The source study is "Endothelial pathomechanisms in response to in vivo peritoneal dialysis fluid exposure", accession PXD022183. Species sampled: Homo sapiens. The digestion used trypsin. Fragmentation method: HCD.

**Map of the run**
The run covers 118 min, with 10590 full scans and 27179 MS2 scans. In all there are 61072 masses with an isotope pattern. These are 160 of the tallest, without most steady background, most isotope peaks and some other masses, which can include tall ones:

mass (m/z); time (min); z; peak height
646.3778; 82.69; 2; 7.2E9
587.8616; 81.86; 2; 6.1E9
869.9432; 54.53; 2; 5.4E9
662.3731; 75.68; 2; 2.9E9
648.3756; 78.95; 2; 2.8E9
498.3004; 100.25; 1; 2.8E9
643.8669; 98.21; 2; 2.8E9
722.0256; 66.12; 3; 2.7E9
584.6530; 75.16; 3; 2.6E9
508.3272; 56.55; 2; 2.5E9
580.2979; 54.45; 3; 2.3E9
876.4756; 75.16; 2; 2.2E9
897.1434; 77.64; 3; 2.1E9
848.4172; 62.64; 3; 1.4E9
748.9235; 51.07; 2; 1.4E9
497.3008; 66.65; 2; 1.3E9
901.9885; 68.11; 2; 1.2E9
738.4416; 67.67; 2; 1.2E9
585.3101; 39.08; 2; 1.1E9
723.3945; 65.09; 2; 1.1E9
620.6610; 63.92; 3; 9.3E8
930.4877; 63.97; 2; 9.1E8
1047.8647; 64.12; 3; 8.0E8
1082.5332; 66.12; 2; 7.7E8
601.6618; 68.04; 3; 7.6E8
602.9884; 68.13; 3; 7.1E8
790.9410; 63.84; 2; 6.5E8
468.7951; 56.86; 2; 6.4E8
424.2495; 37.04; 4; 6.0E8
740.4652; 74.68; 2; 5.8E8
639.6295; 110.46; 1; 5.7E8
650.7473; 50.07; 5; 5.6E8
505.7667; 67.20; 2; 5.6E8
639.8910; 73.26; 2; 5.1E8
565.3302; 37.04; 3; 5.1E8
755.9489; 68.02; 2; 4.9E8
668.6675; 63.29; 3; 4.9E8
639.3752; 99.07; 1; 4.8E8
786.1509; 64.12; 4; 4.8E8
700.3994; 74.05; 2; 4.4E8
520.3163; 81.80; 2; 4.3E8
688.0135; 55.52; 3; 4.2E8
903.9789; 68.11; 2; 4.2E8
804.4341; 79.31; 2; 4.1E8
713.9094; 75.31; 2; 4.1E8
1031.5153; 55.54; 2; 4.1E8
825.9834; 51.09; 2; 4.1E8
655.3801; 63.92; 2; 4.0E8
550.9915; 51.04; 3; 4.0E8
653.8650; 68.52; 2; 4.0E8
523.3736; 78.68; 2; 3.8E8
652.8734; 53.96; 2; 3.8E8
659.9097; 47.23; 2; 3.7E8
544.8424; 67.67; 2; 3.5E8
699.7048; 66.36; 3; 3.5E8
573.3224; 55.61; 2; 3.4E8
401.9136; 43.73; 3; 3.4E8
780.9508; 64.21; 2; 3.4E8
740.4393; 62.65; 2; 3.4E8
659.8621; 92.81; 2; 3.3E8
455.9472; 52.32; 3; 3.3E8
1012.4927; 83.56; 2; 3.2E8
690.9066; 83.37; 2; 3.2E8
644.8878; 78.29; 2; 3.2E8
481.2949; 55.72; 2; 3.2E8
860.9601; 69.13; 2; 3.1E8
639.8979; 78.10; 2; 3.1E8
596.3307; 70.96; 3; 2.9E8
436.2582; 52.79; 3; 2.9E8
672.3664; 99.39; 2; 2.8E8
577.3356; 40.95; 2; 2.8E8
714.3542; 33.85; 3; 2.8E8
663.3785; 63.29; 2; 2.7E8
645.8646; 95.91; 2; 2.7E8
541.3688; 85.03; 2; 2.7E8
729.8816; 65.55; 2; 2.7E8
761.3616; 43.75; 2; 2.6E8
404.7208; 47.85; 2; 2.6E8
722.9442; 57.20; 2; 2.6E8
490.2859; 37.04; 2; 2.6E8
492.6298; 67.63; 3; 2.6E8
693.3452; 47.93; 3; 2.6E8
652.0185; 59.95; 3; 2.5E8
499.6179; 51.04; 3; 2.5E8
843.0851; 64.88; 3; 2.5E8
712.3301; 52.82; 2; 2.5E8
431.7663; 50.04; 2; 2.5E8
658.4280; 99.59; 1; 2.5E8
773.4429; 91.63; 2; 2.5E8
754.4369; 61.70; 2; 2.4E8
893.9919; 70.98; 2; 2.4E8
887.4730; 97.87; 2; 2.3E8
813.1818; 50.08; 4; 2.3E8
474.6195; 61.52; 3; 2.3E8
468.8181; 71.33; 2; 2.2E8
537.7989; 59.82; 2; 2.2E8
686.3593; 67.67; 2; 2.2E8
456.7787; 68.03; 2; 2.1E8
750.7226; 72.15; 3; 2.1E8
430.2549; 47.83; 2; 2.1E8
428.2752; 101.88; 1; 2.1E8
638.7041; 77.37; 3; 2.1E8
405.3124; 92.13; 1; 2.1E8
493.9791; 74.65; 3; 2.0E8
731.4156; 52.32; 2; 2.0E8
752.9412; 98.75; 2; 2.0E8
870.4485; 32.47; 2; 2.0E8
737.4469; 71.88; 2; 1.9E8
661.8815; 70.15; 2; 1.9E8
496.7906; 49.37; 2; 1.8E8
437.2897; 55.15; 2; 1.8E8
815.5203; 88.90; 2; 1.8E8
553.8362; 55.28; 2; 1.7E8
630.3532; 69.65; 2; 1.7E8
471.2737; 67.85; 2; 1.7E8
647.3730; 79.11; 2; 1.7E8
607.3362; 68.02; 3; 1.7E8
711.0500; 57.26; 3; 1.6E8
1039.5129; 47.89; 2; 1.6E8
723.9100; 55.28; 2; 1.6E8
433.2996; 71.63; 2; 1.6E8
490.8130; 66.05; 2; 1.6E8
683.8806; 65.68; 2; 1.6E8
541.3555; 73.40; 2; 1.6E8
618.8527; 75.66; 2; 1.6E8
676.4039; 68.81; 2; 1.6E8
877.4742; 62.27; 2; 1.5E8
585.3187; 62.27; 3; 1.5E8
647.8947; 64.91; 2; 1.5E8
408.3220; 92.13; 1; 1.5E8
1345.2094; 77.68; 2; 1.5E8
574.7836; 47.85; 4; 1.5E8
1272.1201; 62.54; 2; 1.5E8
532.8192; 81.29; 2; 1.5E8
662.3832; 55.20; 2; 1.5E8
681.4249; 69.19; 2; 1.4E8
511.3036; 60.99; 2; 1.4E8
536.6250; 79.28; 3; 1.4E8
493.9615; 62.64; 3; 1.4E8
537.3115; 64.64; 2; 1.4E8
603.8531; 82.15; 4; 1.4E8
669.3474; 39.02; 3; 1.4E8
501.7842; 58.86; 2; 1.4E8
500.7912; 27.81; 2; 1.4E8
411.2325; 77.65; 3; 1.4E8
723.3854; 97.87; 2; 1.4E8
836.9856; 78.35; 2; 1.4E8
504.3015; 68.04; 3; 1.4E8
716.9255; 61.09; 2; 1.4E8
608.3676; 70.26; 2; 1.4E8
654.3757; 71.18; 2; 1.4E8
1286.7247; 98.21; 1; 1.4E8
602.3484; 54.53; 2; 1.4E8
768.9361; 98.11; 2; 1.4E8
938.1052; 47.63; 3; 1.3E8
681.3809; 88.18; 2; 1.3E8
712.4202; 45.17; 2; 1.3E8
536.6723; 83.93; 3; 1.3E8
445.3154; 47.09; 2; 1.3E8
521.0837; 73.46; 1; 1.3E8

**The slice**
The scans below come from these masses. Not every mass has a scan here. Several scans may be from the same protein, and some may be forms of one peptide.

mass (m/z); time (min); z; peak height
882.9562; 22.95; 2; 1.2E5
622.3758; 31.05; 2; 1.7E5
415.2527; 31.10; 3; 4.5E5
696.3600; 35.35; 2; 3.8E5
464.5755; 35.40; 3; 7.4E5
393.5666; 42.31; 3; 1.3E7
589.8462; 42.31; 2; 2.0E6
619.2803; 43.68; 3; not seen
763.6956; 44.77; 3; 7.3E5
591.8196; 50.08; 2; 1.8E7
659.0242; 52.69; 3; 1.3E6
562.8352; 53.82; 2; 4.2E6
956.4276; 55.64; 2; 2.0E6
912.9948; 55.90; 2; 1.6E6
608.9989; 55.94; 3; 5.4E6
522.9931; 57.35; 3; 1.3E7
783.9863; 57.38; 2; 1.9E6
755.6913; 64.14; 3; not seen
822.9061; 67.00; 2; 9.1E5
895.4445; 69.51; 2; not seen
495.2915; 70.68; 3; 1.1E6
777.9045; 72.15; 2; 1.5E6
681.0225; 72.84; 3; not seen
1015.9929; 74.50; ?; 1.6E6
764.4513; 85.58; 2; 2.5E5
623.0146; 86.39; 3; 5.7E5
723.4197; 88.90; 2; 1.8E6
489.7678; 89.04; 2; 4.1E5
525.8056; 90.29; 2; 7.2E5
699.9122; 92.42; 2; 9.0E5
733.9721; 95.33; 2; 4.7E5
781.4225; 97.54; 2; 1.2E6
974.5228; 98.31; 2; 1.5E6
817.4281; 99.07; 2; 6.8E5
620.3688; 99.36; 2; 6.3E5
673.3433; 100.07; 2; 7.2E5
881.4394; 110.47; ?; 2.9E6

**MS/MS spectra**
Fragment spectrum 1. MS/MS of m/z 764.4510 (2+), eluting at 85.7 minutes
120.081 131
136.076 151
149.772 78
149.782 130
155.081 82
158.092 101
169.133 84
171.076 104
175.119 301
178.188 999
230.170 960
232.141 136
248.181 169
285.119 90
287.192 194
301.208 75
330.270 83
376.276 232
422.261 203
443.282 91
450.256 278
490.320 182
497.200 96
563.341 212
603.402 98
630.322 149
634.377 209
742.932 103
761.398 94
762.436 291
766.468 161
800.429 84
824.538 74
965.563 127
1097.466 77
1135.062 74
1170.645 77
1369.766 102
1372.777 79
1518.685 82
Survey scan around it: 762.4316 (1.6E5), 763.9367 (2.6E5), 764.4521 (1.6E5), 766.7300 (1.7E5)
Ions assigned: 376.28 = y1, 490.32 = y2, 603.40 = y3, 766.47 = y4, 965.56 = y6, 287.19 = b1, 450.26 = b2, 563.34 = b3, 634.38 = b4, 762.44 = b5, 422.26 = a2, 136.08 = Imm-Y, 230.17 = tag ion
Candidate sequences:
* (tmt)-GYIAQYLNK(tmt) (confidence 99%)
Source protein: Arginine-hydroxylase NDUFAF5, mitochondrial (NDUFAF5, Q5TEU4)

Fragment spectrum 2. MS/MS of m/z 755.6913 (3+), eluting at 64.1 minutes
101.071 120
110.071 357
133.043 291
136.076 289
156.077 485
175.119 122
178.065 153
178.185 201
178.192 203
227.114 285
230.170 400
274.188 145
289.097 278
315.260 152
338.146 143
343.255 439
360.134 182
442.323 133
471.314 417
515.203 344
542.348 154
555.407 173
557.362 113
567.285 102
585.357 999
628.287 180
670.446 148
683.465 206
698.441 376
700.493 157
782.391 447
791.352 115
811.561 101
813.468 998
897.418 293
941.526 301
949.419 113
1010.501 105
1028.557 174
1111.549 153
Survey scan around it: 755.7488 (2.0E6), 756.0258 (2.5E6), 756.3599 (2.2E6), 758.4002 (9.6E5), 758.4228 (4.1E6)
Ions assigned: 156.08 = y1, 227.11 = y2, 515.20 = y4, 628.29 = y5, 791.35 = y6, 949.42 = y8, 343.26 = b1, 471.31 = b2, 585.36 = b3, 698.44 = b4, 813.47 = b5, 941.53 = b6, 1028.56 = b7, 338.15 = y3-NH3, 315.26 = a1, 557.36 = a3, 670.45 = a4, 289.10 = internal C(cam)Q, 360.13 = internal C(cam)QA, 101.07 = Imm-Q, 110.07 = Imm-H, 133.04 = Imm-C(cam), 136.08 = Imm-Y, 230.17 = tag ion
Candidate sequences:
* (tmt)-IQNLDQSC(cam)QGTYIC(cam)QAH (confidence 99%)
Source protein: Basement membrane-specific heparan sulfate proteoglycan core protein (HSPG2, P98160)

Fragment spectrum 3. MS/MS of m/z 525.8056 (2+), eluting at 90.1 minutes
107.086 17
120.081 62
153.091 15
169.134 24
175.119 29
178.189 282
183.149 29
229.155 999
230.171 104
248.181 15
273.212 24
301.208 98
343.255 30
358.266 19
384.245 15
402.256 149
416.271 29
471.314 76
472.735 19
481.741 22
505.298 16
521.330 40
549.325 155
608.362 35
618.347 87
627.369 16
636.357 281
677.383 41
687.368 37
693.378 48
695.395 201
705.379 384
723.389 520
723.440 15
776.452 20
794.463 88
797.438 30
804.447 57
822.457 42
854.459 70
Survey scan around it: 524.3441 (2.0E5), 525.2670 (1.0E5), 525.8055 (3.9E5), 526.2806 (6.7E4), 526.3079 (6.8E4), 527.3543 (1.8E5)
Ions assigned: 229.16 = y2, 301.21 = b1, 402.26 = b2, 549.33 = b3, 636.36 = b4, 723.39 = b5, 822.46 = b6, 384.25 = b2-H2O, 618.35 = b4-H2O, 705.38 = b5-H2O, 804.45 = b6-H2O, 273.21 = a1, 521.33 = a3, 608.36 = a4, 695.40 = a5, 794.46 = a6, 120.08 = Imm-F, 230.17 = tag ion
Candidate sequences:
* (tmt)-ATFSSVPL (confidence 99%)
Source protein: Basement membrane-specific heparan sulfate proteoglycan core protein (HSPG2, P98160)

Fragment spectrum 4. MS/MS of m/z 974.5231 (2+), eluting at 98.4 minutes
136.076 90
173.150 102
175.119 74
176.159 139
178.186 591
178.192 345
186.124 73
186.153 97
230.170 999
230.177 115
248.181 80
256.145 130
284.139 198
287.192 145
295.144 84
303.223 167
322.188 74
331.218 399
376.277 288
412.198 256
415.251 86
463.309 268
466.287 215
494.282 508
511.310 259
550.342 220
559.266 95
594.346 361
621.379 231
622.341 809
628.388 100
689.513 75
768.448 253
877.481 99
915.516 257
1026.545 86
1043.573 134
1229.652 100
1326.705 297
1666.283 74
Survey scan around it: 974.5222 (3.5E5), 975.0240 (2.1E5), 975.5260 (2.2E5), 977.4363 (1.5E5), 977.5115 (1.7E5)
Ions assigned: 376.28 = y1, 463.31 = y2, 550.34 = y3, 621.38 = y4, 768.45 = y5, 915.52 = y6, 1043.57 = y7, 1229.65 = y8, 1326.71 = y9, 331.22 = b1, 494.28 = b2, 622.34 = b3, 1026.55 = y7-NH3, 303.22 = a1, 466.29 = a2, 594.35 = a3, 256.15 = internal PW-CO, 284.14 = internal PW, 295.14 = internal FF, 412.20 = internal QPW, 559.27 = internal PWQF, 136.08 = Imm-Y, 230.17 = tag ion
Candidate sequences:
* (tmt)-TYQPWQFFASSK(tmt) (confidence 99%)
Source protein: Laminin subunit alpha-5 (LAMA5, O15230)

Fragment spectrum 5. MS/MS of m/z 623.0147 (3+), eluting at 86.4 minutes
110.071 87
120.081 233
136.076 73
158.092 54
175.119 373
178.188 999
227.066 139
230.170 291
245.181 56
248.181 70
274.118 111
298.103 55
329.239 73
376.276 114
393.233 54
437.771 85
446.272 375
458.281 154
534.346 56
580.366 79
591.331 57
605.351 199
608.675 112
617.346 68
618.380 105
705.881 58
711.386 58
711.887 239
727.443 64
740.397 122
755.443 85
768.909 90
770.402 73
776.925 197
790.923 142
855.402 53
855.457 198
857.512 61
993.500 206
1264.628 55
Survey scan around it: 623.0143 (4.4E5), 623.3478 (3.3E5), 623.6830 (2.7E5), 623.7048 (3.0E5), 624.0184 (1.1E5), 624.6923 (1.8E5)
Ions assigned: 175.12 = y1, 446.27 = y4, 993.50 = y9, 329.24 = b1, 458.28 = b2, 605.35 = b3, 437.77 = b5 2+, 711.39 = b10 2+, 158.09 = y1-NH3, 857.51 = b5-NH3, 120.08 = Imm-F, 230.17 = tag ion
Candidate sequences:
* (tmt)-VEFLRPSFTDGTIR (confidence 90%)
Source protein: Nectin-1 (NECTIN1, Q15223)

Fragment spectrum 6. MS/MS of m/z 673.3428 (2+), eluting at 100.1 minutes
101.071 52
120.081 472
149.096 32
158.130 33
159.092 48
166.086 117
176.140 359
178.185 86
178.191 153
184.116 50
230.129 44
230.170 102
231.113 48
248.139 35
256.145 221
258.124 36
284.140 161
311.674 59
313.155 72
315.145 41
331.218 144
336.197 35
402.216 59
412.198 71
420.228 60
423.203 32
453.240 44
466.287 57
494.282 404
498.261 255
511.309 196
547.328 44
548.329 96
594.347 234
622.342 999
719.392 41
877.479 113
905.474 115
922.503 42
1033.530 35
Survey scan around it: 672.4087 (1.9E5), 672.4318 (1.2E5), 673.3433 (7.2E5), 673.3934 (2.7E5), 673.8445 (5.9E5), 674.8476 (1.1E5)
Compared with scan 4, the neutral mass is about 602.36 Da lighter. Shared peaks include that scan's b1, b2 and b3. Shifted by that mass: scan 4's y5 to 166.09 (y1 here), y6 to 313.16 (y2 here).
Ions assigned: 166.09 = y1, 313.16 = y2, 331.22 = b1, 494.28 = b2, 622.34 = b3, 719.39 = b4, 905.47 = b5, 1033.53 = b6, 423.20 = y3-H2O, 466.29 = a2, 594.35 = a3, 877.48 = a5, 256.15 = internal PW-CO, 284.14 = internal PW, 315.15 = internal WQ, 412.20 = internal QPW, 101.07 = Imm-Q, 120.08 = Imm-F, 159.09 = Imm-W, 230.17 = tag ion
Candidate sequences:
* (tmt)-TYQPWQFF (confidence 99%)
Source protein: Laminin subunit alpha-5 (LAMA5, O15230)

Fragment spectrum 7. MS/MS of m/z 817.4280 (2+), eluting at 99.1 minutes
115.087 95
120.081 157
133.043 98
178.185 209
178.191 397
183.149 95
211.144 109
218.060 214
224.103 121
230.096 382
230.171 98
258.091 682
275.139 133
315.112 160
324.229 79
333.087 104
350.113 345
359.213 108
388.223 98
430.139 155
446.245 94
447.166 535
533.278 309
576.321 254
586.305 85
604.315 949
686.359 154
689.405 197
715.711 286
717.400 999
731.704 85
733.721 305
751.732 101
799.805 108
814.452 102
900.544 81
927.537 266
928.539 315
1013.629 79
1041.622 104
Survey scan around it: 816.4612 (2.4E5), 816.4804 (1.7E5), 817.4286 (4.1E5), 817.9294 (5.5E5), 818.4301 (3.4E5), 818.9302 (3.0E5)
Ions assigned: 350.11 = y3, 447.17 = y4, 359.21 = b1, 446.25 = b2, 533.28 = b3, 604.32 = b4, 717.40 = b5, 814.45 = b6, 927.54 = b7, 333.09 = y3-NH3, 430.14 = y4-NH3, 586.31 = b4-H2O, 576.32 = a4, 689.41 = a5, 183.15 = internal LP-CO, 211.14 = internal LP, 218.06 = internal C(cam)G, 230.10 = internal PC(cam)-CO, 258.09 = internal PC(cam), 315.11 = internal PC(cam)G, 324.23 = internal LPL, 120.08 = Imm-F, 133.04 = Imm-C(cam), 230.17 = tag ion
Candidate sequences:
* (tmt)-ESSALPLLFPC(cam)GN (confidence 99%)
Source protein: Uroporphyrinogen-III synthase (Mgu, P10746)

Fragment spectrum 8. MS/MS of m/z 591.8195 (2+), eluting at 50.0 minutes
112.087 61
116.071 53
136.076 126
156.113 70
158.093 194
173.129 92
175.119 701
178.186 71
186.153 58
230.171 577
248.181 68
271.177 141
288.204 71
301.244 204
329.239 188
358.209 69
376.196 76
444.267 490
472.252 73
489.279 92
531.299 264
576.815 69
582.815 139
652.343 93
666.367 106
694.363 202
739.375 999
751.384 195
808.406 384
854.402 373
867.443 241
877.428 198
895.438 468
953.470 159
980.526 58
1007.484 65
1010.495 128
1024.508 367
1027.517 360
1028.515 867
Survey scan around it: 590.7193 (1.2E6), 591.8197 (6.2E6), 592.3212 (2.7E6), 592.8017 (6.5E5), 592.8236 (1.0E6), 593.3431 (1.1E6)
Ions assigned: 175.12 = y1, 288.20 = y2, 489.28 = y5, 652.34 = y6, 739.38 = y7, 854.40 = y8, 329.24 = b1, 444.27 = b2, 531.30 = b3, 694.36 = b4, 751.38 = b5, 808.41 = b6, 895.44 = b7, 158.09 = y1-NH3, 271.18 = y2-NH3, 358.21 = y3-NH3, 472.25 = y5-NH3, 877.43 = b7-H2O, 301.24 = a1, 666.37 = a4, 867.44 = a7, 582.82 = precursor-H2O 2+, 112.09 = Imm-R-NH3, 136.08 = Imm-Y, 230.17 = tag ion
Candidate sequences:
* (tmt)-VDSYGGSLR (confidence 99%)
Source protein: Basement membrane-specific heparan sulfate proteoglycan core protein (HSPG2, P98160)

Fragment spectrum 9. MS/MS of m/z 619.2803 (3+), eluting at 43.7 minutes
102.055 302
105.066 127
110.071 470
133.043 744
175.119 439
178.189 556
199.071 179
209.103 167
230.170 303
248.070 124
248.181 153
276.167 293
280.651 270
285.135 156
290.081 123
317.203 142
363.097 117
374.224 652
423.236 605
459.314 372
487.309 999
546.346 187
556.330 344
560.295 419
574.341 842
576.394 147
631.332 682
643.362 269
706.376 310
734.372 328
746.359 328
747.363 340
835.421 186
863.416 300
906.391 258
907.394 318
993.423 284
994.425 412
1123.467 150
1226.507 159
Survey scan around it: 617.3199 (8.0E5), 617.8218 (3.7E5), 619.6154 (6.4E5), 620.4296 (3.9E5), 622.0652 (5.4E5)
Ions assigned: 175.12 = y1, 276.17 = y2, 423.24 = y3, 560.30 = y4, 280.65 = y4 2+, 631.33 = y5, 746.36 = y6, 906.39 = y7, 993.42 = y8, 317.20 = b1, 374.22 = b2, 487.31 = b3, 574.34 = b4, 734.37 = b5, 863.42 = b6, 556.33 = b4-H2O, 459.31 = a3, 546.35 = a4, 706.38 = a5, 835.42 = a6, 209.10 = internal AH, 248.07 = internal SC(cam), 285.14 = internal HF, 290.08 = internal C(cam)E, 363.10 = internal SC(cam)D, 102.06 = Imm-E, 110.07 = Imm-H, 133.04 = Imm-C(cam), 230.17 = tag ion
Candidate sequences:
* (tmt)-SGLSC(cam)ESC(cam)DAHFTR (confidence 99%)
Source protein: Basement membrane-specific heparan sulfate proteoglycan core protein (HSPG2, P98160)

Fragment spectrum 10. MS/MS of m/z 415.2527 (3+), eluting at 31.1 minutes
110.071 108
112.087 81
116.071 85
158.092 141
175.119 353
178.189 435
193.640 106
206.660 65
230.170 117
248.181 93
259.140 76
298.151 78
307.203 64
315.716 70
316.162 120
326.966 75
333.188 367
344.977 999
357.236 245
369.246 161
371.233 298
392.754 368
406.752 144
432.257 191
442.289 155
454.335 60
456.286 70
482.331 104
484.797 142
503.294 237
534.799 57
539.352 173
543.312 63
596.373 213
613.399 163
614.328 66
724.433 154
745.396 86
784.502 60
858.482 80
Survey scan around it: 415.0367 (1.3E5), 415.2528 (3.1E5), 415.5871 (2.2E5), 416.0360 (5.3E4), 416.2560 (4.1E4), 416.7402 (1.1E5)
Ions assigned: 175.12 = y1, 333.19 = y3, 432.26 = y4, 503.29 = y5, 745.40 = y8, 858.48 = y9, 193.64 = b1 2+, 613.40 = b4, 307.20 = b4 2+, 371.23 = b5 2+, 406.75 = b6 2+, 456.29 = b7 2+, 484.80 = b8 2+, 158.09 = y1-NH3, 259.14 = y2-NH3, 316.16 = y3-NH3, 614.33 = y6-NH3, 482.33 = b2-NH3, 539.35 = b3-NH3, 596.37 = b4-NH3, 724.43 = b5-NH3, 112.09 = Imm-R-NH3, 230.17 = tag ion
Candidate sequences:
* (tmt)-RLGGQAVGTR (confidence 99%)
Source protein: Laminin subunit alpha-5 (LAMA5, O15230)

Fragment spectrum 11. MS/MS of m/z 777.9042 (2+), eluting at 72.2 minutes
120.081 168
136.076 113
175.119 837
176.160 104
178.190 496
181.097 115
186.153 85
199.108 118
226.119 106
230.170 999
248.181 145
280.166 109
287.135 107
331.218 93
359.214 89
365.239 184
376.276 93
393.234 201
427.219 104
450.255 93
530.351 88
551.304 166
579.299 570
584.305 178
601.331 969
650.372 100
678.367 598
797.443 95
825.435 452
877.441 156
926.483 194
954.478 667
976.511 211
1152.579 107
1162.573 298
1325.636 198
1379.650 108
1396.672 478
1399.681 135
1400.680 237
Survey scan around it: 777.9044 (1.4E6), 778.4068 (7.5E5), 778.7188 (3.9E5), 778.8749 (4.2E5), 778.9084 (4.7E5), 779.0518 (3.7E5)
Ions assigned: 175.12 = y1, 601.33 = y5, 877.44 = y7, 976.51 = y8, 1162.57 = y10, 393.23 = b1, 450.26 = b2, 579.30 = b3, 678.37 = b4, 825.44 = b5, 954.48 = b6, 1152.58 = b8, 287.14 = y2-NH3, 584.31 = y5-NH3, 365.24 = a1, 551.30 = a3, 650.37 = a4, 797.44 = a5, 926.48 = a6, 181.10 = internal PT-H2O, 199.11 = internal PT, 427.22 = internal EPTV, 120.08 = Imm-F, 136.08 = Imm-Y, 230.17 = tag ion
Candidate sequences:
* (tmt)-YGEVFEPTVER (confidence 99%)
Source protein: Tyrosine-protein kinase receptor UFO (AXL, P30530)

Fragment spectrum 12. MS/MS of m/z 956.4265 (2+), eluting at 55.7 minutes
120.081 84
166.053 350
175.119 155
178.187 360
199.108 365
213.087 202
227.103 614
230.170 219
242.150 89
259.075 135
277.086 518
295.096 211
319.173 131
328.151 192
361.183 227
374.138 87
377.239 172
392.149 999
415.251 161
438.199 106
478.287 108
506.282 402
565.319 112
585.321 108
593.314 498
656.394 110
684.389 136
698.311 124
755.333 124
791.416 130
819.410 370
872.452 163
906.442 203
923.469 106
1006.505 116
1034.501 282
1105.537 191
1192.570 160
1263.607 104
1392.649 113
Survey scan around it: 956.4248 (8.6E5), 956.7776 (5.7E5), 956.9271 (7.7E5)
Ions assigned: 166.05 = y1, 295.10 = y2, 392.15 = y3, 377.24 = b1, 506.28 = b2, 593.31 = b3, 819.41 = b5, 906.44 = b6, 1034.50 = b7, 1105.54 = b8, 1192.57 = b9, 1263.61 = b10, 1392.65 = b11, 277.09 = y2-H2O, 328.15 = y3-CH4SO, 374.14 = y3-H2O, 478.29 = a2, 565.32 = a3, 791.42 = a5, 1006.51 = a7, 199.11 = internal PE-CO, 227.10 = internal PE, 120.08 = Imm-F, 230.17 = tag ion
Candidate sequences:
* (tmt)-FESPESQASAEQPEM(ox) (confidence 99%)
Source protein: Vacuolar protein sorting-associated protein 26A (VPS26A, O75436)

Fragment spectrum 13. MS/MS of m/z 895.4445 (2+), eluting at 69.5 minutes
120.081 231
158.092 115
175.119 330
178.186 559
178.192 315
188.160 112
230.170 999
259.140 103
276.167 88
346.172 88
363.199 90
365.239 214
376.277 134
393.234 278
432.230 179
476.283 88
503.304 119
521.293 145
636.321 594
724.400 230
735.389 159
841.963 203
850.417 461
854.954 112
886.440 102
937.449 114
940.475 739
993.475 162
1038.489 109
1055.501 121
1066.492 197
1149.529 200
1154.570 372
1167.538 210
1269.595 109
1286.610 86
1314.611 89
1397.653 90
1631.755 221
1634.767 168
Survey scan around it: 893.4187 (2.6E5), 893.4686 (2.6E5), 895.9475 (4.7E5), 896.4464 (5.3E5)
Ions assigned: 175.12 = y1, 276.17 = y2, 363.20 = y3, 476.28 = y4, 724.40 = y6, 940.48 = y8, 1055.50 = y9, 1154.57 = y10, 1269.60 = y11, 1397.65 = y12, 393.23 = b1, 521.29 = b2, 636.32 = b3, 735.39 = b4, 850.42 = b5, 937.45 = b6, 1066.49 = b7, 1167.54 = b8, 1314.61 = b9, 158.09 = y1-NH3, 259.14 = y2-NH3, 346.17 = y3-NH3, 1149.53 = b8-H2O, 365.24 = a1, 1038.49 = a7, 1286.61 = a9, 886.44 = precursor-H2O 2+, 120.08 = Imm-F, 230.17 = tag ion
Candidate sequences:
* (tmt)-YQDVDSETFISTR (confidence 99%)
Source protein: Threonine synthase-like 1 (THNSL1, Q8IYQ7)

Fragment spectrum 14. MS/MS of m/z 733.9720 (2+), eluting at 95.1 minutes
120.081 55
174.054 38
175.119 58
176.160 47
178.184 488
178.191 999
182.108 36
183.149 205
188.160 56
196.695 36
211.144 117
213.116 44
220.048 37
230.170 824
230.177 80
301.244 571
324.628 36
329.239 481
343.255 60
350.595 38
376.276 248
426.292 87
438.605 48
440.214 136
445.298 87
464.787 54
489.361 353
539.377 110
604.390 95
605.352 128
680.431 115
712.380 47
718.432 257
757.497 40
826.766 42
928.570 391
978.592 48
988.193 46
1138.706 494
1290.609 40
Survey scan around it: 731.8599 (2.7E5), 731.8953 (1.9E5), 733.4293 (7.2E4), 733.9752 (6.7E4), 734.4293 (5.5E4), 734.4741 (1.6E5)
Ions assigned: 376.28 = y1, 489.36 = y2, 604.39 = y3, 718.43 = y4, 928.57 = y6, 464.79 = y6 2+, 1138.71 = y8, 329.24 = b1, 426.29 = b2, 539.38 = b3, 978.59 = b7, 301.24 = a1, 183.15 = internal PL-CO, 211.14 = internal PL, 440.21 = internal PIND, 230.17 = tag ion
Candidate sequences:
* (tmt)-VPLPINDLK(tmt) (confidence 99%)
Source protein: Epsilon-sarcoglycan (SGCE, O43556)

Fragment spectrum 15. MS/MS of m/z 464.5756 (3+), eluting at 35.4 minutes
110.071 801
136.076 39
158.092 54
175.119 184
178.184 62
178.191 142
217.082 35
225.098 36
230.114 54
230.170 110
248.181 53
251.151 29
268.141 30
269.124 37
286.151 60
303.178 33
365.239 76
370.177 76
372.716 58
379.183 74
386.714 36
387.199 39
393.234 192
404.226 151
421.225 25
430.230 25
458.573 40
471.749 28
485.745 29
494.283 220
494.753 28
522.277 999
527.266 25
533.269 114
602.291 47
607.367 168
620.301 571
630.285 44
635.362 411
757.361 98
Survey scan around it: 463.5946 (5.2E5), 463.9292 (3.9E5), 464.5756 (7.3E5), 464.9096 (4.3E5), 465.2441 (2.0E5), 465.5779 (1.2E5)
Ions assigned: 175.12 = y1, 303.18 = y2, 404.23 = y3, 533.27 = y4, 620.30 = y5, 757.36 = y6, 379.18 = y6 2+, 393.23 = b1, 522.28 = b2, 635.36 = b3, 386.71 = b4 2+, 430.23 = b5 2+, 494.75 = b6 2+, 158.09 = y1-NH3, 286.15 = y2-NH3, 387.20 = y3-NH3, 602.29 = y5-H2O, 370.18 = y6-H2O 2+, 421.23 = b5-H2O 2+, 485.75 = b6-H2O 2+, 365.24 = a1, 494.28 = a2, 607.37 = a3, 458.57 = precursor-H2O 3+, 217.08 = internal SE, 225.10 = internal HS, 230.11 = internal TQ, 251.15 = internal LH, 110.07 = Imm-H, 136.08 = Imm-Y, 230.17 = tag ion
Candidate sequences:
* (tmt)-YELHSETQR (confidence 99%)
Source protein: Laminin subunit alpha-5 (LAMA5, O15230)

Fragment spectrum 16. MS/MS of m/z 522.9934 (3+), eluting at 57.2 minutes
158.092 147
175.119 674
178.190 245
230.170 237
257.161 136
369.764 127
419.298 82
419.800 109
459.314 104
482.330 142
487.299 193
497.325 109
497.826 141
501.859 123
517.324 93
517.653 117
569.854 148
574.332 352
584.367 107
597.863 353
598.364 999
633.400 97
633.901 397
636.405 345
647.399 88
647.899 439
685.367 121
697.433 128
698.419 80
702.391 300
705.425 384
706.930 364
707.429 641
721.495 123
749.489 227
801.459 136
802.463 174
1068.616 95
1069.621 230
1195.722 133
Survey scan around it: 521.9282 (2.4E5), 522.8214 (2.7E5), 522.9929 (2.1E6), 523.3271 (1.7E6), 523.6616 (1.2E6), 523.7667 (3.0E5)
Ions assigned: 175.12 = y1, 487.30 = y5, 574.33 = y6, 702.39 = y7, 801.46 = y8, 1068.62 = y11, 497.33 = b7 2+, 597.86 = b10 2+, 647.40 = b11 2+, 158.09 = y1-NH3, 257.16 = y2-NH3, 685.37 = y7-NH3, 482.33 = b2-NH3, 636.41 = b4-NH3, 749.49 = b5-NH3, 230.17 = tag ion
Candidate sequences:
* (tmt)-LRPGIVQSGGVVR (confidence 99%)
Source protein: Basement membrane-specific heparan sulfate proteoglycan core protein (HSPG2, P98160)

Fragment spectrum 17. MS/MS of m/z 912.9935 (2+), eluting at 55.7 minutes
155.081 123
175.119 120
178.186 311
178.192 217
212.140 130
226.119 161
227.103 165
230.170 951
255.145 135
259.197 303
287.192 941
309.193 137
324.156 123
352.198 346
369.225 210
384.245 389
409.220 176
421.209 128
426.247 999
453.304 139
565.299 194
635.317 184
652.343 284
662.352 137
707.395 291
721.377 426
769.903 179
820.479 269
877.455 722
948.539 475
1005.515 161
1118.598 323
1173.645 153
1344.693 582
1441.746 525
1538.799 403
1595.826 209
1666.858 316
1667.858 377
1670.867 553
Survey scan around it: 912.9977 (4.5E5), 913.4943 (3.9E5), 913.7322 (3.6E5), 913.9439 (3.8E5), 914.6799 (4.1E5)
Ions assigned: 175.12 = y1, 369.23 = y3, 426.25 = y4, 652.34 = y6, 877.46 = y8, 1005.52 = y9, 1118.60 = y10, 1344.69 = y12, 1441.75 = y13, 721.38 = y13 2+, 1538.80 = y14, 769.90 = y14 2+, 287.19 = b1, 384.25 = b2, 707.40 = b5, 820.48 = b6, 948.54 = b7, 1173.65 = b9, 255.15 = y2-NH3, 352.20 = y3-NH3, 409.22 = y4-NH3, 635.32 = y6-NH3, 259.20 = a1, 453.30 = a3, 155.08 = internal GP, 226.12 = internal QP, 227.10 = internal PE, 324.16 = internal PPE, 421.21 = internal PPPE, 565.30 = internal PPELQ, 662.35 = internal PPPELQ, 230.17 = tag ion
Candidate sequences:
* (tmt)-GPPPELQPQPEGPPR (confidence 99%)
Source protein: Laminin subunit alpha-5 (LAMA5, O15230)

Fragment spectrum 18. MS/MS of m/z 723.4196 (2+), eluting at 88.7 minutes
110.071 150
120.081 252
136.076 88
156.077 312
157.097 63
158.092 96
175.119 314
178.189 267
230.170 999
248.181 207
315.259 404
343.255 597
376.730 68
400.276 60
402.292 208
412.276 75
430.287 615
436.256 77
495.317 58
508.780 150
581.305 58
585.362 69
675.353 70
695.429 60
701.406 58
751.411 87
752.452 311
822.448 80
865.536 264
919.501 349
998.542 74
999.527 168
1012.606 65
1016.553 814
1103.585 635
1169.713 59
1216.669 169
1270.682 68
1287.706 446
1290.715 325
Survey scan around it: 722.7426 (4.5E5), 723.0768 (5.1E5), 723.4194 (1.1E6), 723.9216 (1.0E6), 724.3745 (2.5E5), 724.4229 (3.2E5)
Ions assigned: 175.12 = y1, 581.31 = y5, 751.41 = y7, 822.45 = y8, 919.50 = y9, 1016.55 = y10, 508.78 = y10 2+, 1103.59 = y11, 343.26 = b1, 430.29 = b2, 695.43 = b5, 752.45 = b6, 865.54 = b7, 1012.61 = b8, 158.09 = y1-NH3, 998.54 = y10-H2O, 999.53 = y10-NH3, 412.28 = b2-H2O, 315.26 = a1, 402.29 = a2, 436.26 = internal PPAGL, 120.08 = Imm-F, 230.17 = tag ion
Candidate sequences:
* (tmt)-LSPPAGLFTSAR (confidence 99%)
Source protein: Signal transducer and activator of transcription 5A (STAT5A, P42229)

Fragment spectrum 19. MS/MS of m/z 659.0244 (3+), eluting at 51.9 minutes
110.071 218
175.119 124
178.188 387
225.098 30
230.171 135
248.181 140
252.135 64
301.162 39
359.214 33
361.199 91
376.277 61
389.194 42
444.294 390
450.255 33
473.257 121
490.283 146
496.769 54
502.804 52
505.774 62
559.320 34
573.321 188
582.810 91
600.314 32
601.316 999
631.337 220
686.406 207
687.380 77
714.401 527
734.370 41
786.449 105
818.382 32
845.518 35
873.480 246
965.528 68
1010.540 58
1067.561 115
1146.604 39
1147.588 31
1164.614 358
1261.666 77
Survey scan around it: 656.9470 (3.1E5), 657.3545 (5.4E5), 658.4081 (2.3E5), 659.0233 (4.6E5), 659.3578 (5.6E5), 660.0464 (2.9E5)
Ions assigned: 175.12 = y1, 444.29 = y4, 559.32 = y5, 687.38 = y6, 786.45 = y7, 873.48 = y8, 1010.54 = y9, 505.77 = y9 2+, 1067.56 = y10, 1164.61 = y11, 582.81 = y11 2+, 1261.67 = y12, 631.34 = y12 2+, 359.21 = b1, 473.26 = b3, 601.32 = b4, 714.40 = b5, 965.53 = b8, 496.77 = y9-H2O 2+, 1146.60 = y11-H2O, 1147.59 = y11-NH3, 573.32 = a4, 686.41 = a5, 225.10 = internal HS, 252.14 = internal PPG, 389.19 = internal PPGH, 110.07 = Imm-H, 230.17 = tag ion
Candidate sequences:
* (tmt)-EGGQLPPGHSVQDGVLR (confidence 99%)
Source protein: Basement membrane-specific heparan sulfate proteoglycan core protein (HSPG2, P98160)

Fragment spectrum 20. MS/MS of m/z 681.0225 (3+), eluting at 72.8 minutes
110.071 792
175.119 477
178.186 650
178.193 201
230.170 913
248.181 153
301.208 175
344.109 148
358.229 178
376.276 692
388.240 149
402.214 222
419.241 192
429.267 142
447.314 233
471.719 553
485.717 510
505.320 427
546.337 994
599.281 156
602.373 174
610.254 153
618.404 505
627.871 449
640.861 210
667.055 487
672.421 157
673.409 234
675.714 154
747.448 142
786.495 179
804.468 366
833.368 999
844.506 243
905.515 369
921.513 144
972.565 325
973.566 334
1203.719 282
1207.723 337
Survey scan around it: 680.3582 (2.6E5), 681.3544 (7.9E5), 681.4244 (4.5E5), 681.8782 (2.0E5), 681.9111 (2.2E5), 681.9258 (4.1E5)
Ions assigned: 175.12 = y1, 419.24 = y3, 844.51 = y7, 972.57 = y8, 358.23 = b1, 429.27 = b2, 833.37 = b5, 485.72 = b6 2+, 599.28 = b8 2+, 402.21 = y3-NH3, 110.07 = Imm-H, 230.17 = tag ion, 973.57 = y8 isotope
Candidate sequences:
* (tmt)-QAC(cam)EDHVQAQILPFR (confidence 99%)
Source protein: Cullin-4A (CUL4A, Q13619)

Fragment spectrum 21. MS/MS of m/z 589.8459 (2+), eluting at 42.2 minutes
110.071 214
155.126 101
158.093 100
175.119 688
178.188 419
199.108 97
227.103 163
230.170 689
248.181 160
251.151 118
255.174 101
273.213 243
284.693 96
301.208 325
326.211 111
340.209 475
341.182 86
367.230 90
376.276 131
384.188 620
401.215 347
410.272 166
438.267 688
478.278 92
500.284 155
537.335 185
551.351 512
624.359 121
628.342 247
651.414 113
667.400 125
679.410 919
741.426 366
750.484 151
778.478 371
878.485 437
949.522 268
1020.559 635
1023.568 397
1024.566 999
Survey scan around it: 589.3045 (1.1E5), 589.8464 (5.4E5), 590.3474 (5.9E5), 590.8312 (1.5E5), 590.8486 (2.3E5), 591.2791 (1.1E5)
Ions assigned: 175.12 = y1, 401.22 = y3, 500.28 = y4, 628.34 = y5, 741.43 = y6, 878.49 = y7, 301.21 = b1, 438.27 = b2, 551.35 = b3, 679.41 = b4, 340.21 = b4 2+, 778.48 = b5, 158.09 = y1-NH3, 384.19 = y3-NH3, 273.21 = a1, 410.27 = a2, 651.41 = a4, 750.48 = a5, 199.11 = internal PE-CO, 227.10 = internal PE, 251.15 = internal HL, 478.28 = internal HLQV, 110.07 = Imm-H, 230.17 = tag ion
Candidate sequences:
* (tmt)-AHLQVPER (confidence 99%)
Source protein: Basement membrane-specific heparan sulfate proteoglycan core protein (HSPG2, P98160)

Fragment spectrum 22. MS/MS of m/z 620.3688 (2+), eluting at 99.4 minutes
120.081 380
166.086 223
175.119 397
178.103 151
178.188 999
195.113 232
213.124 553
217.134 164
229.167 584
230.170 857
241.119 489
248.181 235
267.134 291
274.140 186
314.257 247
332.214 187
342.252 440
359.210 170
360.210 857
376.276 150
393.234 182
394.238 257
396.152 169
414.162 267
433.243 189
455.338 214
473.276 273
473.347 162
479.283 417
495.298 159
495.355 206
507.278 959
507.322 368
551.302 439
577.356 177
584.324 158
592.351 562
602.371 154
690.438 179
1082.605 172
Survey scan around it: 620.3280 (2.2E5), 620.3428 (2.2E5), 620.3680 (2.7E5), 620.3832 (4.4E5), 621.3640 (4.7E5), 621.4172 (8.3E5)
Ions assigned: 175.12 = y1, 577.36 = b3, 690.44 = b4, 120.08 = Imm-F, 230.17 = tag ion
Candidate sequences:
* (tmt)-SIFLFLDR (confidence 50%)
* anything else (confidence 50%)
Source protein: Cullin-4A (CUL4A, Q13619) (or a close relative), if the peptide is right

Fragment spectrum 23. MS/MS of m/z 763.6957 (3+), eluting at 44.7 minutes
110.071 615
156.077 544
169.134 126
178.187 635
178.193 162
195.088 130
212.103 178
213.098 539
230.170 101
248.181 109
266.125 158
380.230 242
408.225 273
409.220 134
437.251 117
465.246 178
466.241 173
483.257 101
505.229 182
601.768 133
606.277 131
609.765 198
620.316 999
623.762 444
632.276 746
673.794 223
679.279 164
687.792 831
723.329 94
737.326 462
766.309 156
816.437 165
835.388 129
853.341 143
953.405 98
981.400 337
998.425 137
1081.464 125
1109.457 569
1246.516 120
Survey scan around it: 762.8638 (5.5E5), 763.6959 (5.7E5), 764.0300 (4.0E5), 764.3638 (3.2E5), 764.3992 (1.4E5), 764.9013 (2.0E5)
Ions assigned: 156.08 = y1, 213.10 = y2, 409.22 = y4, 466.24 = y5, 620.32 = y7, 816.44 = y9, 505.23 = b2, 606.28 = b3, 766.31 = b4, 853.34 = b5, 981.40 = b6, 1109.46 = b7, 1246.52 = b8, 623.76 = b8 2+, 687.79 = b9 2+, 737.33 = b10 2+, 835.39 = b12 2+, 195.09 = y2-H2O, 679.28 = b9-NH3 2+, 953.41 = a6, 1081.46 = a7, 212.10 = internal PGG, 266.13 = internal QH, 408.23 = internal PVPGG, 465.25 = internal PGGPVG, 110.07 = Imm-H, 230.17 = tag ion
Candidate sequences:
* (tmt)-C(cam)DTC(cam)SQQHQVPVPGGPVGH (confidence 99%)
Source protein: Laminin subunit alpha-5 (LAMA5, O15230)

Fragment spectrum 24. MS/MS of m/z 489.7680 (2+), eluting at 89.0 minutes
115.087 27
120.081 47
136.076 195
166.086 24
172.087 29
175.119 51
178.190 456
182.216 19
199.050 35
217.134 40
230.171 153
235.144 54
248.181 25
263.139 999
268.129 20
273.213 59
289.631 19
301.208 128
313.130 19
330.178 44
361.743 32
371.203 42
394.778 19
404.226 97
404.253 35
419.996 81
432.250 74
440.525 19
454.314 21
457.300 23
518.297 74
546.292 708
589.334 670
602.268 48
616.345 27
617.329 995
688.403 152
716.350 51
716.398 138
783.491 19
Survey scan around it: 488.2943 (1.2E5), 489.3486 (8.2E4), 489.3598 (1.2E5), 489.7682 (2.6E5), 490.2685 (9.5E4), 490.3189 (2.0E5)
Ions assigned: 166.09 = y1, 263.14 = y2, 301.21 = b1, 432.25 = b2, 546.29 = b4, 617.33 = b5, 716.40 = b6, 273.21 = a1, 404.25 = a2, 518.30 = a4, 589.33 = a5, 688.40 = a6, 120.08 = Imm-F, 230.17 = tag ion
Candidate sequences:
* (tmt)-AMGGAVPF (confidence 99%)
Source protein: Phosphoserine phosphatase (PSPH, P78330)

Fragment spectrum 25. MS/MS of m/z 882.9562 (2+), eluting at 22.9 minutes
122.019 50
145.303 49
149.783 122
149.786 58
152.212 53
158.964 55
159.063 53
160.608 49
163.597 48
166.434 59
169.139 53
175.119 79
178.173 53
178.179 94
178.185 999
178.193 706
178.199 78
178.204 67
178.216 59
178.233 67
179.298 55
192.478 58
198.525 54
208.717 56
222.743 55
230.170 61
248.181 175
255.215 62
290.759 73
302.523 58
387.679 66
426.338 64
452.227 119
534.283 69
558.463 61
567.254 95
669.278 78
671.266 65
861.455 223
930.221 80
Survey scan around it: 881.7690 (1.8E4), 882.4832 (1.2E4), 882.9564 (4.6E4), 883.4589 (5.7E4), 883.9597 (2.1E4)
Ions assigned: none
Candidate sequences: no peptide assigned

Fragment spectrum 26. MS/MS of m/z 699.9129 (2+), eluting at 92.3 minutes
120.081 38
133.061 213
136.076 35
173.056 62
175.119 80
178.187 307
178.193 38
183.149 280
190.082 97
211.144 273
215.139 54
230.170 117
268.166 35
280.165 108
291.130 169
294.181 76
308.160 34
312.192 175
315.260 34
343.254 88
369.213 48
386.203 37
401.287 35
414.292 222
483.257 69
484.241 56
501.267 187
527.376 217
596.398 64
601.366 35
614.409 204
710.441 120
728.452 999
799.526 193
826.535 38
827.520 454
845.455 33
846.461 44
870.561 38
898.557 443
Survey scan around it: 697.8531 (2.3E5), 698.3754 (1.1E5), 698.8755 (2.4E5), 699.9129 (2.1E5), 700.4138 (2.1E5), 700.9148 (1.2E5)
Ions assigned: 133.06 = y1, 190.08 = y2, 291.13 = y3, 501.27 = y5, 343.25 = b1, 414.29 = b2, 527.38 = b3, 614.41 = b4, 728.45 = b5, 827.52 = b6, 898.56 = b7, 173.06 = y2-NH3, 386.20 = y4-H2O, 483.26 = y5-H2O, 484.24 = y5-NH3, 596.40 = b4-H2O, 710.44 = b5-H2O, 315.26 = a1, 799.53 = a6, 870.56 = a7, 183.15 = internal PL-CO, 211.14 = internal PL, 215.14 = internal LT, 268.17 = internal VAP, 294.18 = internal PLT-H2O, 312.19 = internal PLT, 369.21 = internal PLTG, 230.17 = tag ion
Candidate sequences:
* (tmt)-LALSNVAPLTGN (confidence 99%)
Source protein: Laminin subunit alpha-5 (LAMA5, O15230)

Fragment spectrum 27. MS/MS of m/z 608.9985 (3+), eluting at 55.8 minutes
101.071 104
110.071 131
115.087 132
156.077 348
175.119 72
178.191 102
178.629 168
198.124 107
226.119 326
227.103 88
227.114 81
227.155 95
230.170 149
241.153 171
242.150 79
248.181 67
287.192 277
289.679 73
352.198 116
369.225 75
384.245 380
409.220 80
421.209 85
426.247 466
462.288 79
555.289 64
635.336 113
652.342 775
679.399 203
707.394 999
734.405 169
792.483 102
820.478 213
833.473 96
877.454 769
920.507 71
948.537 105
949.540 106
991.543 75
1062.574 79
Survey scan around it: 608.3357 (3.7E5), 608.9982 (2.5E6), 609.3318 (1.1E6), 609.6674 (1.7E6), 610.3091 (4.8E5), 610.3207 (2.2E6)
The same neutral mass as scan 17, at another charge and at about the same time. The peaks in common include scan 17's b5, b6, b7, y1, y3, y4, y6 and y8.
Ions assigned: 175.12 = y1, 369.23 = y3, 426.25 = y4, 555.29 = y5, 652.34 = y6, 877.45 = y8, 287.19 = b1, 384.25 = b2, 707.39 = b5, 820.48 = b6, 948.54 = b7, 352.20 = y3-NH3, 409.22 = y4-NH3, 679.40 = a5, 792.48 = a6, 198.12 = internal QP-CO, 226.12 = internal QP, 227.10 = internal PE, 242.15 = internal LQ, 421.21 = internal PPPE, 101.07 = Imm-Q, 230.17 = tag ion, 949.54 = b7 isotope
Candidate sequences:
* (tmt)-GPPPELQPQPEGPPR (confidence 99%)
Source protein: Laminin subunit alpha-5 (LAMA5, O15230)

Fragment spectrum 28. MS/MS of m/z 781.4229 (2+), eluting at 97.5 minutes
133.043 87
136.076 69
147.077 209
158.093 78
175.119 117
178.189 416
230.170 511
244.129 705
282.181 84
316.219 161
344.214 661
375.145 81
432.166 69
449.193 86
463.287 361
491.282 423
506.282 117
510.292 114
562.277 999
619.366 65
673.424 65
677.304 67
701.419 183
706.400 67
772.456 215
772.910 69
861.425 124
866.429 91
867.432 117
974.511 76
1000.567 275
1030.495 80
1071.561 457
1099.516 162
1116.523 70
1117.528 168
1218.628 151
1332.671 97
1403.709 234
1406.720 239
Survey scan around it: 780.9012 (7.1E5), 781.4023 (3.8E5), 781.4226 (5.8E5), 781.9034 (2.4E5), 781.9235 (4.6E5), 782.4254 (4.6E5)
Ions assigned: 175.12 = y1, 449.19 = y4, 562.28 = y5, 677.30 = y6, 861.43 = y8, 974.51 = y9, 1071.56 = y10, 1218.63 = y11, 344.21 = b1, 491.28 = b2, 701.42 = b4, 772.46 = b5, 1000.57 = b7, 158.09 = y1-NH3, 375.15 = y3-NH3, 432.17 = y4-NH3, 316.22 = a1, 463.29 = a2, 673.42 = a4, 772.91 = precursor-NH3 2+, 282.18 = internal PLA, 510.29 = internal PLALD, 133.04 = Imm-C(cam), 230.17 = tag ion
Candidate sequences:
* (tmt)-NFPLALDLGC(cam)GR (confidence 99%)
Source protein: Arginine-hydroxylase NDUFAF5, mitochondrial (NDUFAF5, Q5TEU4)

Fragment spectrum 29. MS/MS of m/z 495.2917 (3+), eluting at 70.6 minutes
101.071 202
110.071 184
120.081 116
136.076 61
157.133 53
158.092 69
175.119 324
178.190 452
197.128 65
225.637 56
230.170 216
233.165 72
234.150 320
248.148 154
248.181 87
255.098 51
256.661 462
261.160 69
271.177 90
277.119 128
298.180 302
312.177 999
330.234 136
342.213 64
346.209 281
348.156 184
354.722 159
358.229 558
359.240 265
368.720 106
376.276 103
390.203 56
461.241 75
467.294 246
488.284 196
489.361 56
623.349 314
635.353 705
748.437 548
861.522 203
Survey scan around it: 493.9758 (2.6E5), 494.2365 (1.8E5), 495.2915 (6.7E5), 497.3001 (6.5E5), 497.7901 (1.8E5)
Ions assigned: 175.12 = y1, 359.24 = y3, 488.28 = y4, 635.35 = y5, 748.44 = y6, 861.52 = y7, 358.23 = b1, 248.15 = b2 2+, 623.35 = b3, 312.18 = b3 2+, 368.72 = b4 2+, 158.09 = y1-NH3, 271.18 = y2-NH3, 342.21 = y3-NH3, 330.23 = a1, 467.29 = a2, 233.17 = internal IF-CO, 261.16 = internal IF, 277.12 = internal FE, 348.16 = internal FEA, 390.20 = internal IFE, 461.24 = internal IFEA, 101.07 = Imm-Q, 110.07 = Imm-H, 120.08 = Imm-F, 230.17 = tag ion
Candidate sequences:
* (tmt)-QHQIIFEAIR (confidence 99%)
Source protein: MAM domain-containing protein 2 (MAMDC2, Q7Z304)

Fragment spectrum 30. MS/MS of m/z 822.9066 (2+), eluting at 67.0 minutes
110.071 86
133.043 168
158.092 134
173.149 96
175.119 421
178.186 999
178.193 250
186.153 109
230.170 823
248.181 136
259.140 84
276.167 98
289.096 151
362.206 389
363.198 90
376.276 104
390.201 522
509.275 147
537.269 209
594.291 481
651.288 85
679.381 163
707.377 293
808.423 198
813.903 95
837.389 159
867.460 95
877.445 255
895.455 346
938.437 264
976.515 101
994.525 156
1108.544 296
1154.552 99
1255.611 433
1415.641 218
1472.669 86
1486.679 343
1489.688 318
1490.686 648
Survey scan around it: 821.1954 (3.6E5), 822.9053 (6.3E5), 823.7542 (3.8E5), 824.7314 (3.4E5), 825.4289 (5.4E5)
Ions assigned: 175.12 = y1, 276.17 = y2, 363.20 = y3, 651.29 = y5, 837.39 = y7, 938.44 = y8, 1108.54 = y10, 1255.61 = y11, 390.20 = b1, 537.27 = b2, 594.29 = b3, 707.38 = b4, 808.42 = b5, 895.46 = b6, 994.53 = b7, 1154.55 = b8, 158.09 = y1-NH3, 259.14 = y2-NH3, 877.45 = b6-H2O, 976.52 = b7-H2O, 362.21 = a1, 509.28 = a2, 679.38 = a4, 867.46 = a6, 813.90 = precursor-H2O 2+, 289.10 = internal C(cam)Q, 133.04 = Imm-C(cam), 230.17 = tag ion
Candidate sequences:
* (tmt)-C(cam)FGITSVC(cam)QSTR (confidence 99%)
Source protein: Basement membrane-specific heparan sulfate proteoglycan core protein (HSPG2, P98160)

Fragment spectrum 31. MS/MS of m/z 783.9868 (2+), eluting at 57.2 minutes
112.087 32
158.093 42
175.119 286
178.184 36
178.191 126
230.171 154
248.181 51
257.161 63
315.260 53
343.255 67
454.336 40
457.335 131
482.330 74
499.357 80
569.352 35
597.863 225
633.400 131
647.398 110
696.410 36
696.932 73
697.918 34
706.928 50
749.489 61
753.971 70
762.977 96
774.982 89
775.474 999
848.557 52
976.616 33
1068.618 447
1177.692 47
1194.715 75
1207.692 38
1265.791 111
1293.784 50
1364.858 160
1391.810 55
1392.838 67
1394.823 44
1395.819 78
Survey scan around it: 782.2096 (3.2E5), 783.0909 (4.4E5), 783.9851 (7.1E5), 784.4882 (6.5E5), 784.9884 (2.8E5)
The same neutral mass as scan 16, at another charge and at about the same time. Recurring here: scan 16's b10 2+, b11 2+, y1 and y11.
Ions assigned: 175.12 = y1, 1068.62 = y11, 343.26 = b1, 499.36 = b2, 569.35 = b9 2+, 1194.72 = b10, 597.86 = b10 2+, 1293.78 = b11, 647.40 = b11 2+, 696.93 = b12 2+, 158.09 = y1-NH3, 257.16 = y2-NH3, 1207.69 = y12-NH3, 482.33 = b2-NH3, 749.49 = b5-NH3, 848.56 = b6-NH3, 976.62 = b7-NH3, 1177.69 = b10-NH3, 315.26 = a1, 1265.79 = a11, 774.98 = precursor-H2O 2+, 775.47 = precursor-NH3 2+, 112.09 = Imm-R-NH3, 230.17 = tag ion
Candidate sequences:
* (tmt)-LRPGIVQSGGVVR (confidence 99%)
Source protein: Basement membrane-specific heparan sulfate proteoglycan core protein (HSPG2, P98160)

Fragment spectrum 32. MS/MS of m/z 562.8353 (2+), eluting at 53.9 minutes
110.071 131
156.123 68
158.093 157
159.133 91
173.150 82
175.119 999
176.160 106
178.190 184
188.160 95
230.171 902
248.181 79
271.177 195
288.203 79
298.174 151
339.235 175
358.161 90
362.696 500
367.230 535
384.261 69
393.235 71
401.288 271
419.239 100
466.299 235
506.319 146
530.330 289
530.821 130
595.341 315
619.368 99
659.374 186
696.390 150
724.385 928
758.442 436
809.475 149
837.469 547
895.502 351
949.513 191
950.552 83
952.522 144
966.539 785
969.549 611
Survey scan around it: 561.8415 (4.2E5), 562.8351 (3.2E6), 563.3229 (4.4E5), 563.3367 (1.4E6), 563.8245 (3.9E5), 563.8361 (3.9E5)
Ions assigned: 175.12 = y1, 288.20 = y2, 401.29 = y3, 530.33 = y4, 659.37 = y5, 758.44 = y6, 367.23 = b1, 466.30 = b2, 595.34 = b3, 724.39 = b4, 362.70 = b4 2+, 837.47 = b5, 419.24 = b5 2+, 950.55 = b6, 158.09 = y1-NH3, 271.18 = y2-NH3, 384.26 = y3-NH3, 339.24 = a1, 696.39 = a4, 809.48 = a5, 358.16 = internal VEE, 110.07 = Imm-H, 230.17 = tag ion
Candidate sequences:
* (tmt)-HVEELLR (confidence 99%)
Source protein: Signal transducer and activator of transcription 5A (STAT5A, P42229) (or a close relative)

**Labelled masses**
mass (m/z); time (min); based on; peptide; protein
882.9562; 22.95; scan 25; unknown; -
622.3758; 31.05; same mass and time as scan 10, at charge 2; (tmt)-RLGGQAVGTR; LAMA5
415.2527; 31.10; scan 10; (tmt)-RLGGQAVGTR; LAMA5
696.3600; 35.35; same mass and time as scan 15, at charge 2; (tmt)-YELHSETQR; LAMA5
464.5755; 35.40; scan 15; (tmt)-YELHSETQR; LAMA5
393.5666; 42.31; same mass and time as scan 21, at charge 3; (tmt)-AHLQVPER; HSPG2
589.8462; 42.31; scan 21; (tmt)-AHLQVPER; HSPG2
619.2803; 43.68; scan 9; (tmt)-SGLSC(cam)ESC(cam)DAHFTR; HSPG2
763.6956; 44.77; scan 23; (tmt)-C(cam)DTC(cam)SQQHQVPVPGGPVGH; LAMA5
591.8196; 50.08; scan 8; (tmt)-VDSYGGSLR; HSPG2
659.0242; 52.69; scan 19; (tmt)-EGGQLPPGHSVQDGVLR; HSPG2
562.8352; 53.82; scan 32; (tmt)-HVEELLR; STAT5A (or a close relative)
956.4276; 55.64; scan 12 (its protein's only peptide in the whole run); (tmt)-FESPESQASAEQPEM(ox); VPS26A (rests on one peptide)
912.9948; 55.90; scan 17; (tmt)-GPPPELQPQPEGPPR; LAMA5
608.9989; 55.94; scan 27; (tmt)-GPPPELQPQPEGPPR; LAMA5
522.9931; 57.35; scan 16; (tmt)-LRPGIVQSGGVVR; HSPG2
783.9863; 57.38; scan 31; (tmt)-LRPGIVQSGGVVR; HSPG2
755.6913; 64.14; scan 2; (tmt)-IQNLDQSC(cam)QGTYIC(cam)QAH; HSPG2
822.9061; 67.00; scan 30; (tmt)-C(cam)FGITSVC(cam)QSTR; HSPG2
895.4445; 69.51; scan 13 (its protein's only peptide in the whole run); (tmt)-YQDVDSETFISTR; THNSL1 (rests on one peptide)
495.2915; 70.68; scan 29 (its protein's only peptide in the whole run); (tmt)-QHQIIFEAIR; MAMDC2 (rests on one peptide)
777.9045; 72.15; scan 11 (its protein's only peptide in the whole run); (tmt)-YGEVFEPTVER; AXL (rests on one peptide)
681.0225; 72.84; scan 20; (tmt)-QAC(cam)EDHVQAQILPFR; CUL4A
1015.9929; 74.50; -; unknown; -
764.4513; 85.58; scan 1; (tmt)-GYIAQYLNK(tmt); NDUFAF5
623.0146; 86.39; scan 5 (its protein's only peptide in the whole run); (tmt)-VEFLRPSFTDGTIR; NECTIN1 (rests on one peptide)
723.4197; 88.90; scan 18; (tmt)-LSPPAGLFTSAR; STAT5A
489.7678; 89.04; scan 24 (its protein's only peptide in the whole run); (tmt)-AMGGAVPF; PSPH (rests on one peptide)
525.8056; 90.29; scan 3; (tmt)-ATFSSVPL; HSPG2
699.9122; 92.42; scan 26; (tmt)-LALSNVAPLTGN; LAMA5
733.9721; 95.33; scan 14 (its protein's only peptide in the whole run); (tmt)-VPLPINDLK(tmt); SGCE (rests on one peptide)
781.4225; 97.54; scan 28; (tmt)-NFPLALDLGC(cam)GR; NDUFAF5
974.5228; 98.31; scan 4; (tmt)-TYQPWQFFASSK(tmt); LAMA5
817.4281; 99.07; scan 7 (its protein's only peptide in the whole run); (tmt)-ESSALPLLFPC(cam)GN; Mgu (rests on one peptide)
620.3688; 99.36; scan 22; (tmt)-SIFLFLDR (uncertain); CUL4A (or a close relative), if the peptide is right
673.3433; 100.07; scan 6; (tmt)-TYQPWQFF; LAMA5
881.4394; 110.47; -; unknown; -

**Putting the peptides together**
- Scans 1 and 28: 2 peptides of Arginine-hydroxylase NDUFAF5, mitochondrial (NDUFAF5, Q5TEU4). These scans cover residues 89-109 of its 345 residues.
- Scans 2, 3, 8, 9, 16, 19, 21, 30 and 31: 8 peptides of Basement membrane-specific heparan sulfate proteoglycan core protein (HSPG2, P98160). These scans cover residues 523-534, 607-615, 738-751, 1495-1502, 3436-3469, 3529-3541 and 3654-3661 of its 4391 residues.
- Scans 4, 6, 10, 15, 17, 23, 26 and 27: 7 peptides of Laminin subunit alpha-5 (LAMA5, O15230). These scans cover residues 181-192, 1714-1722, 2142-2160, 2249-2258, 3135-3146 and 3229-3243 of its 3695 residues.
- Scans 18 and 32: 2 peptides of Signal transducer and activator of transcription 5A (STAT5A, P42229). These scans cover residues 763-769 and 779-790 of its 794 residues. 1 of the peptides could also come from a close relative.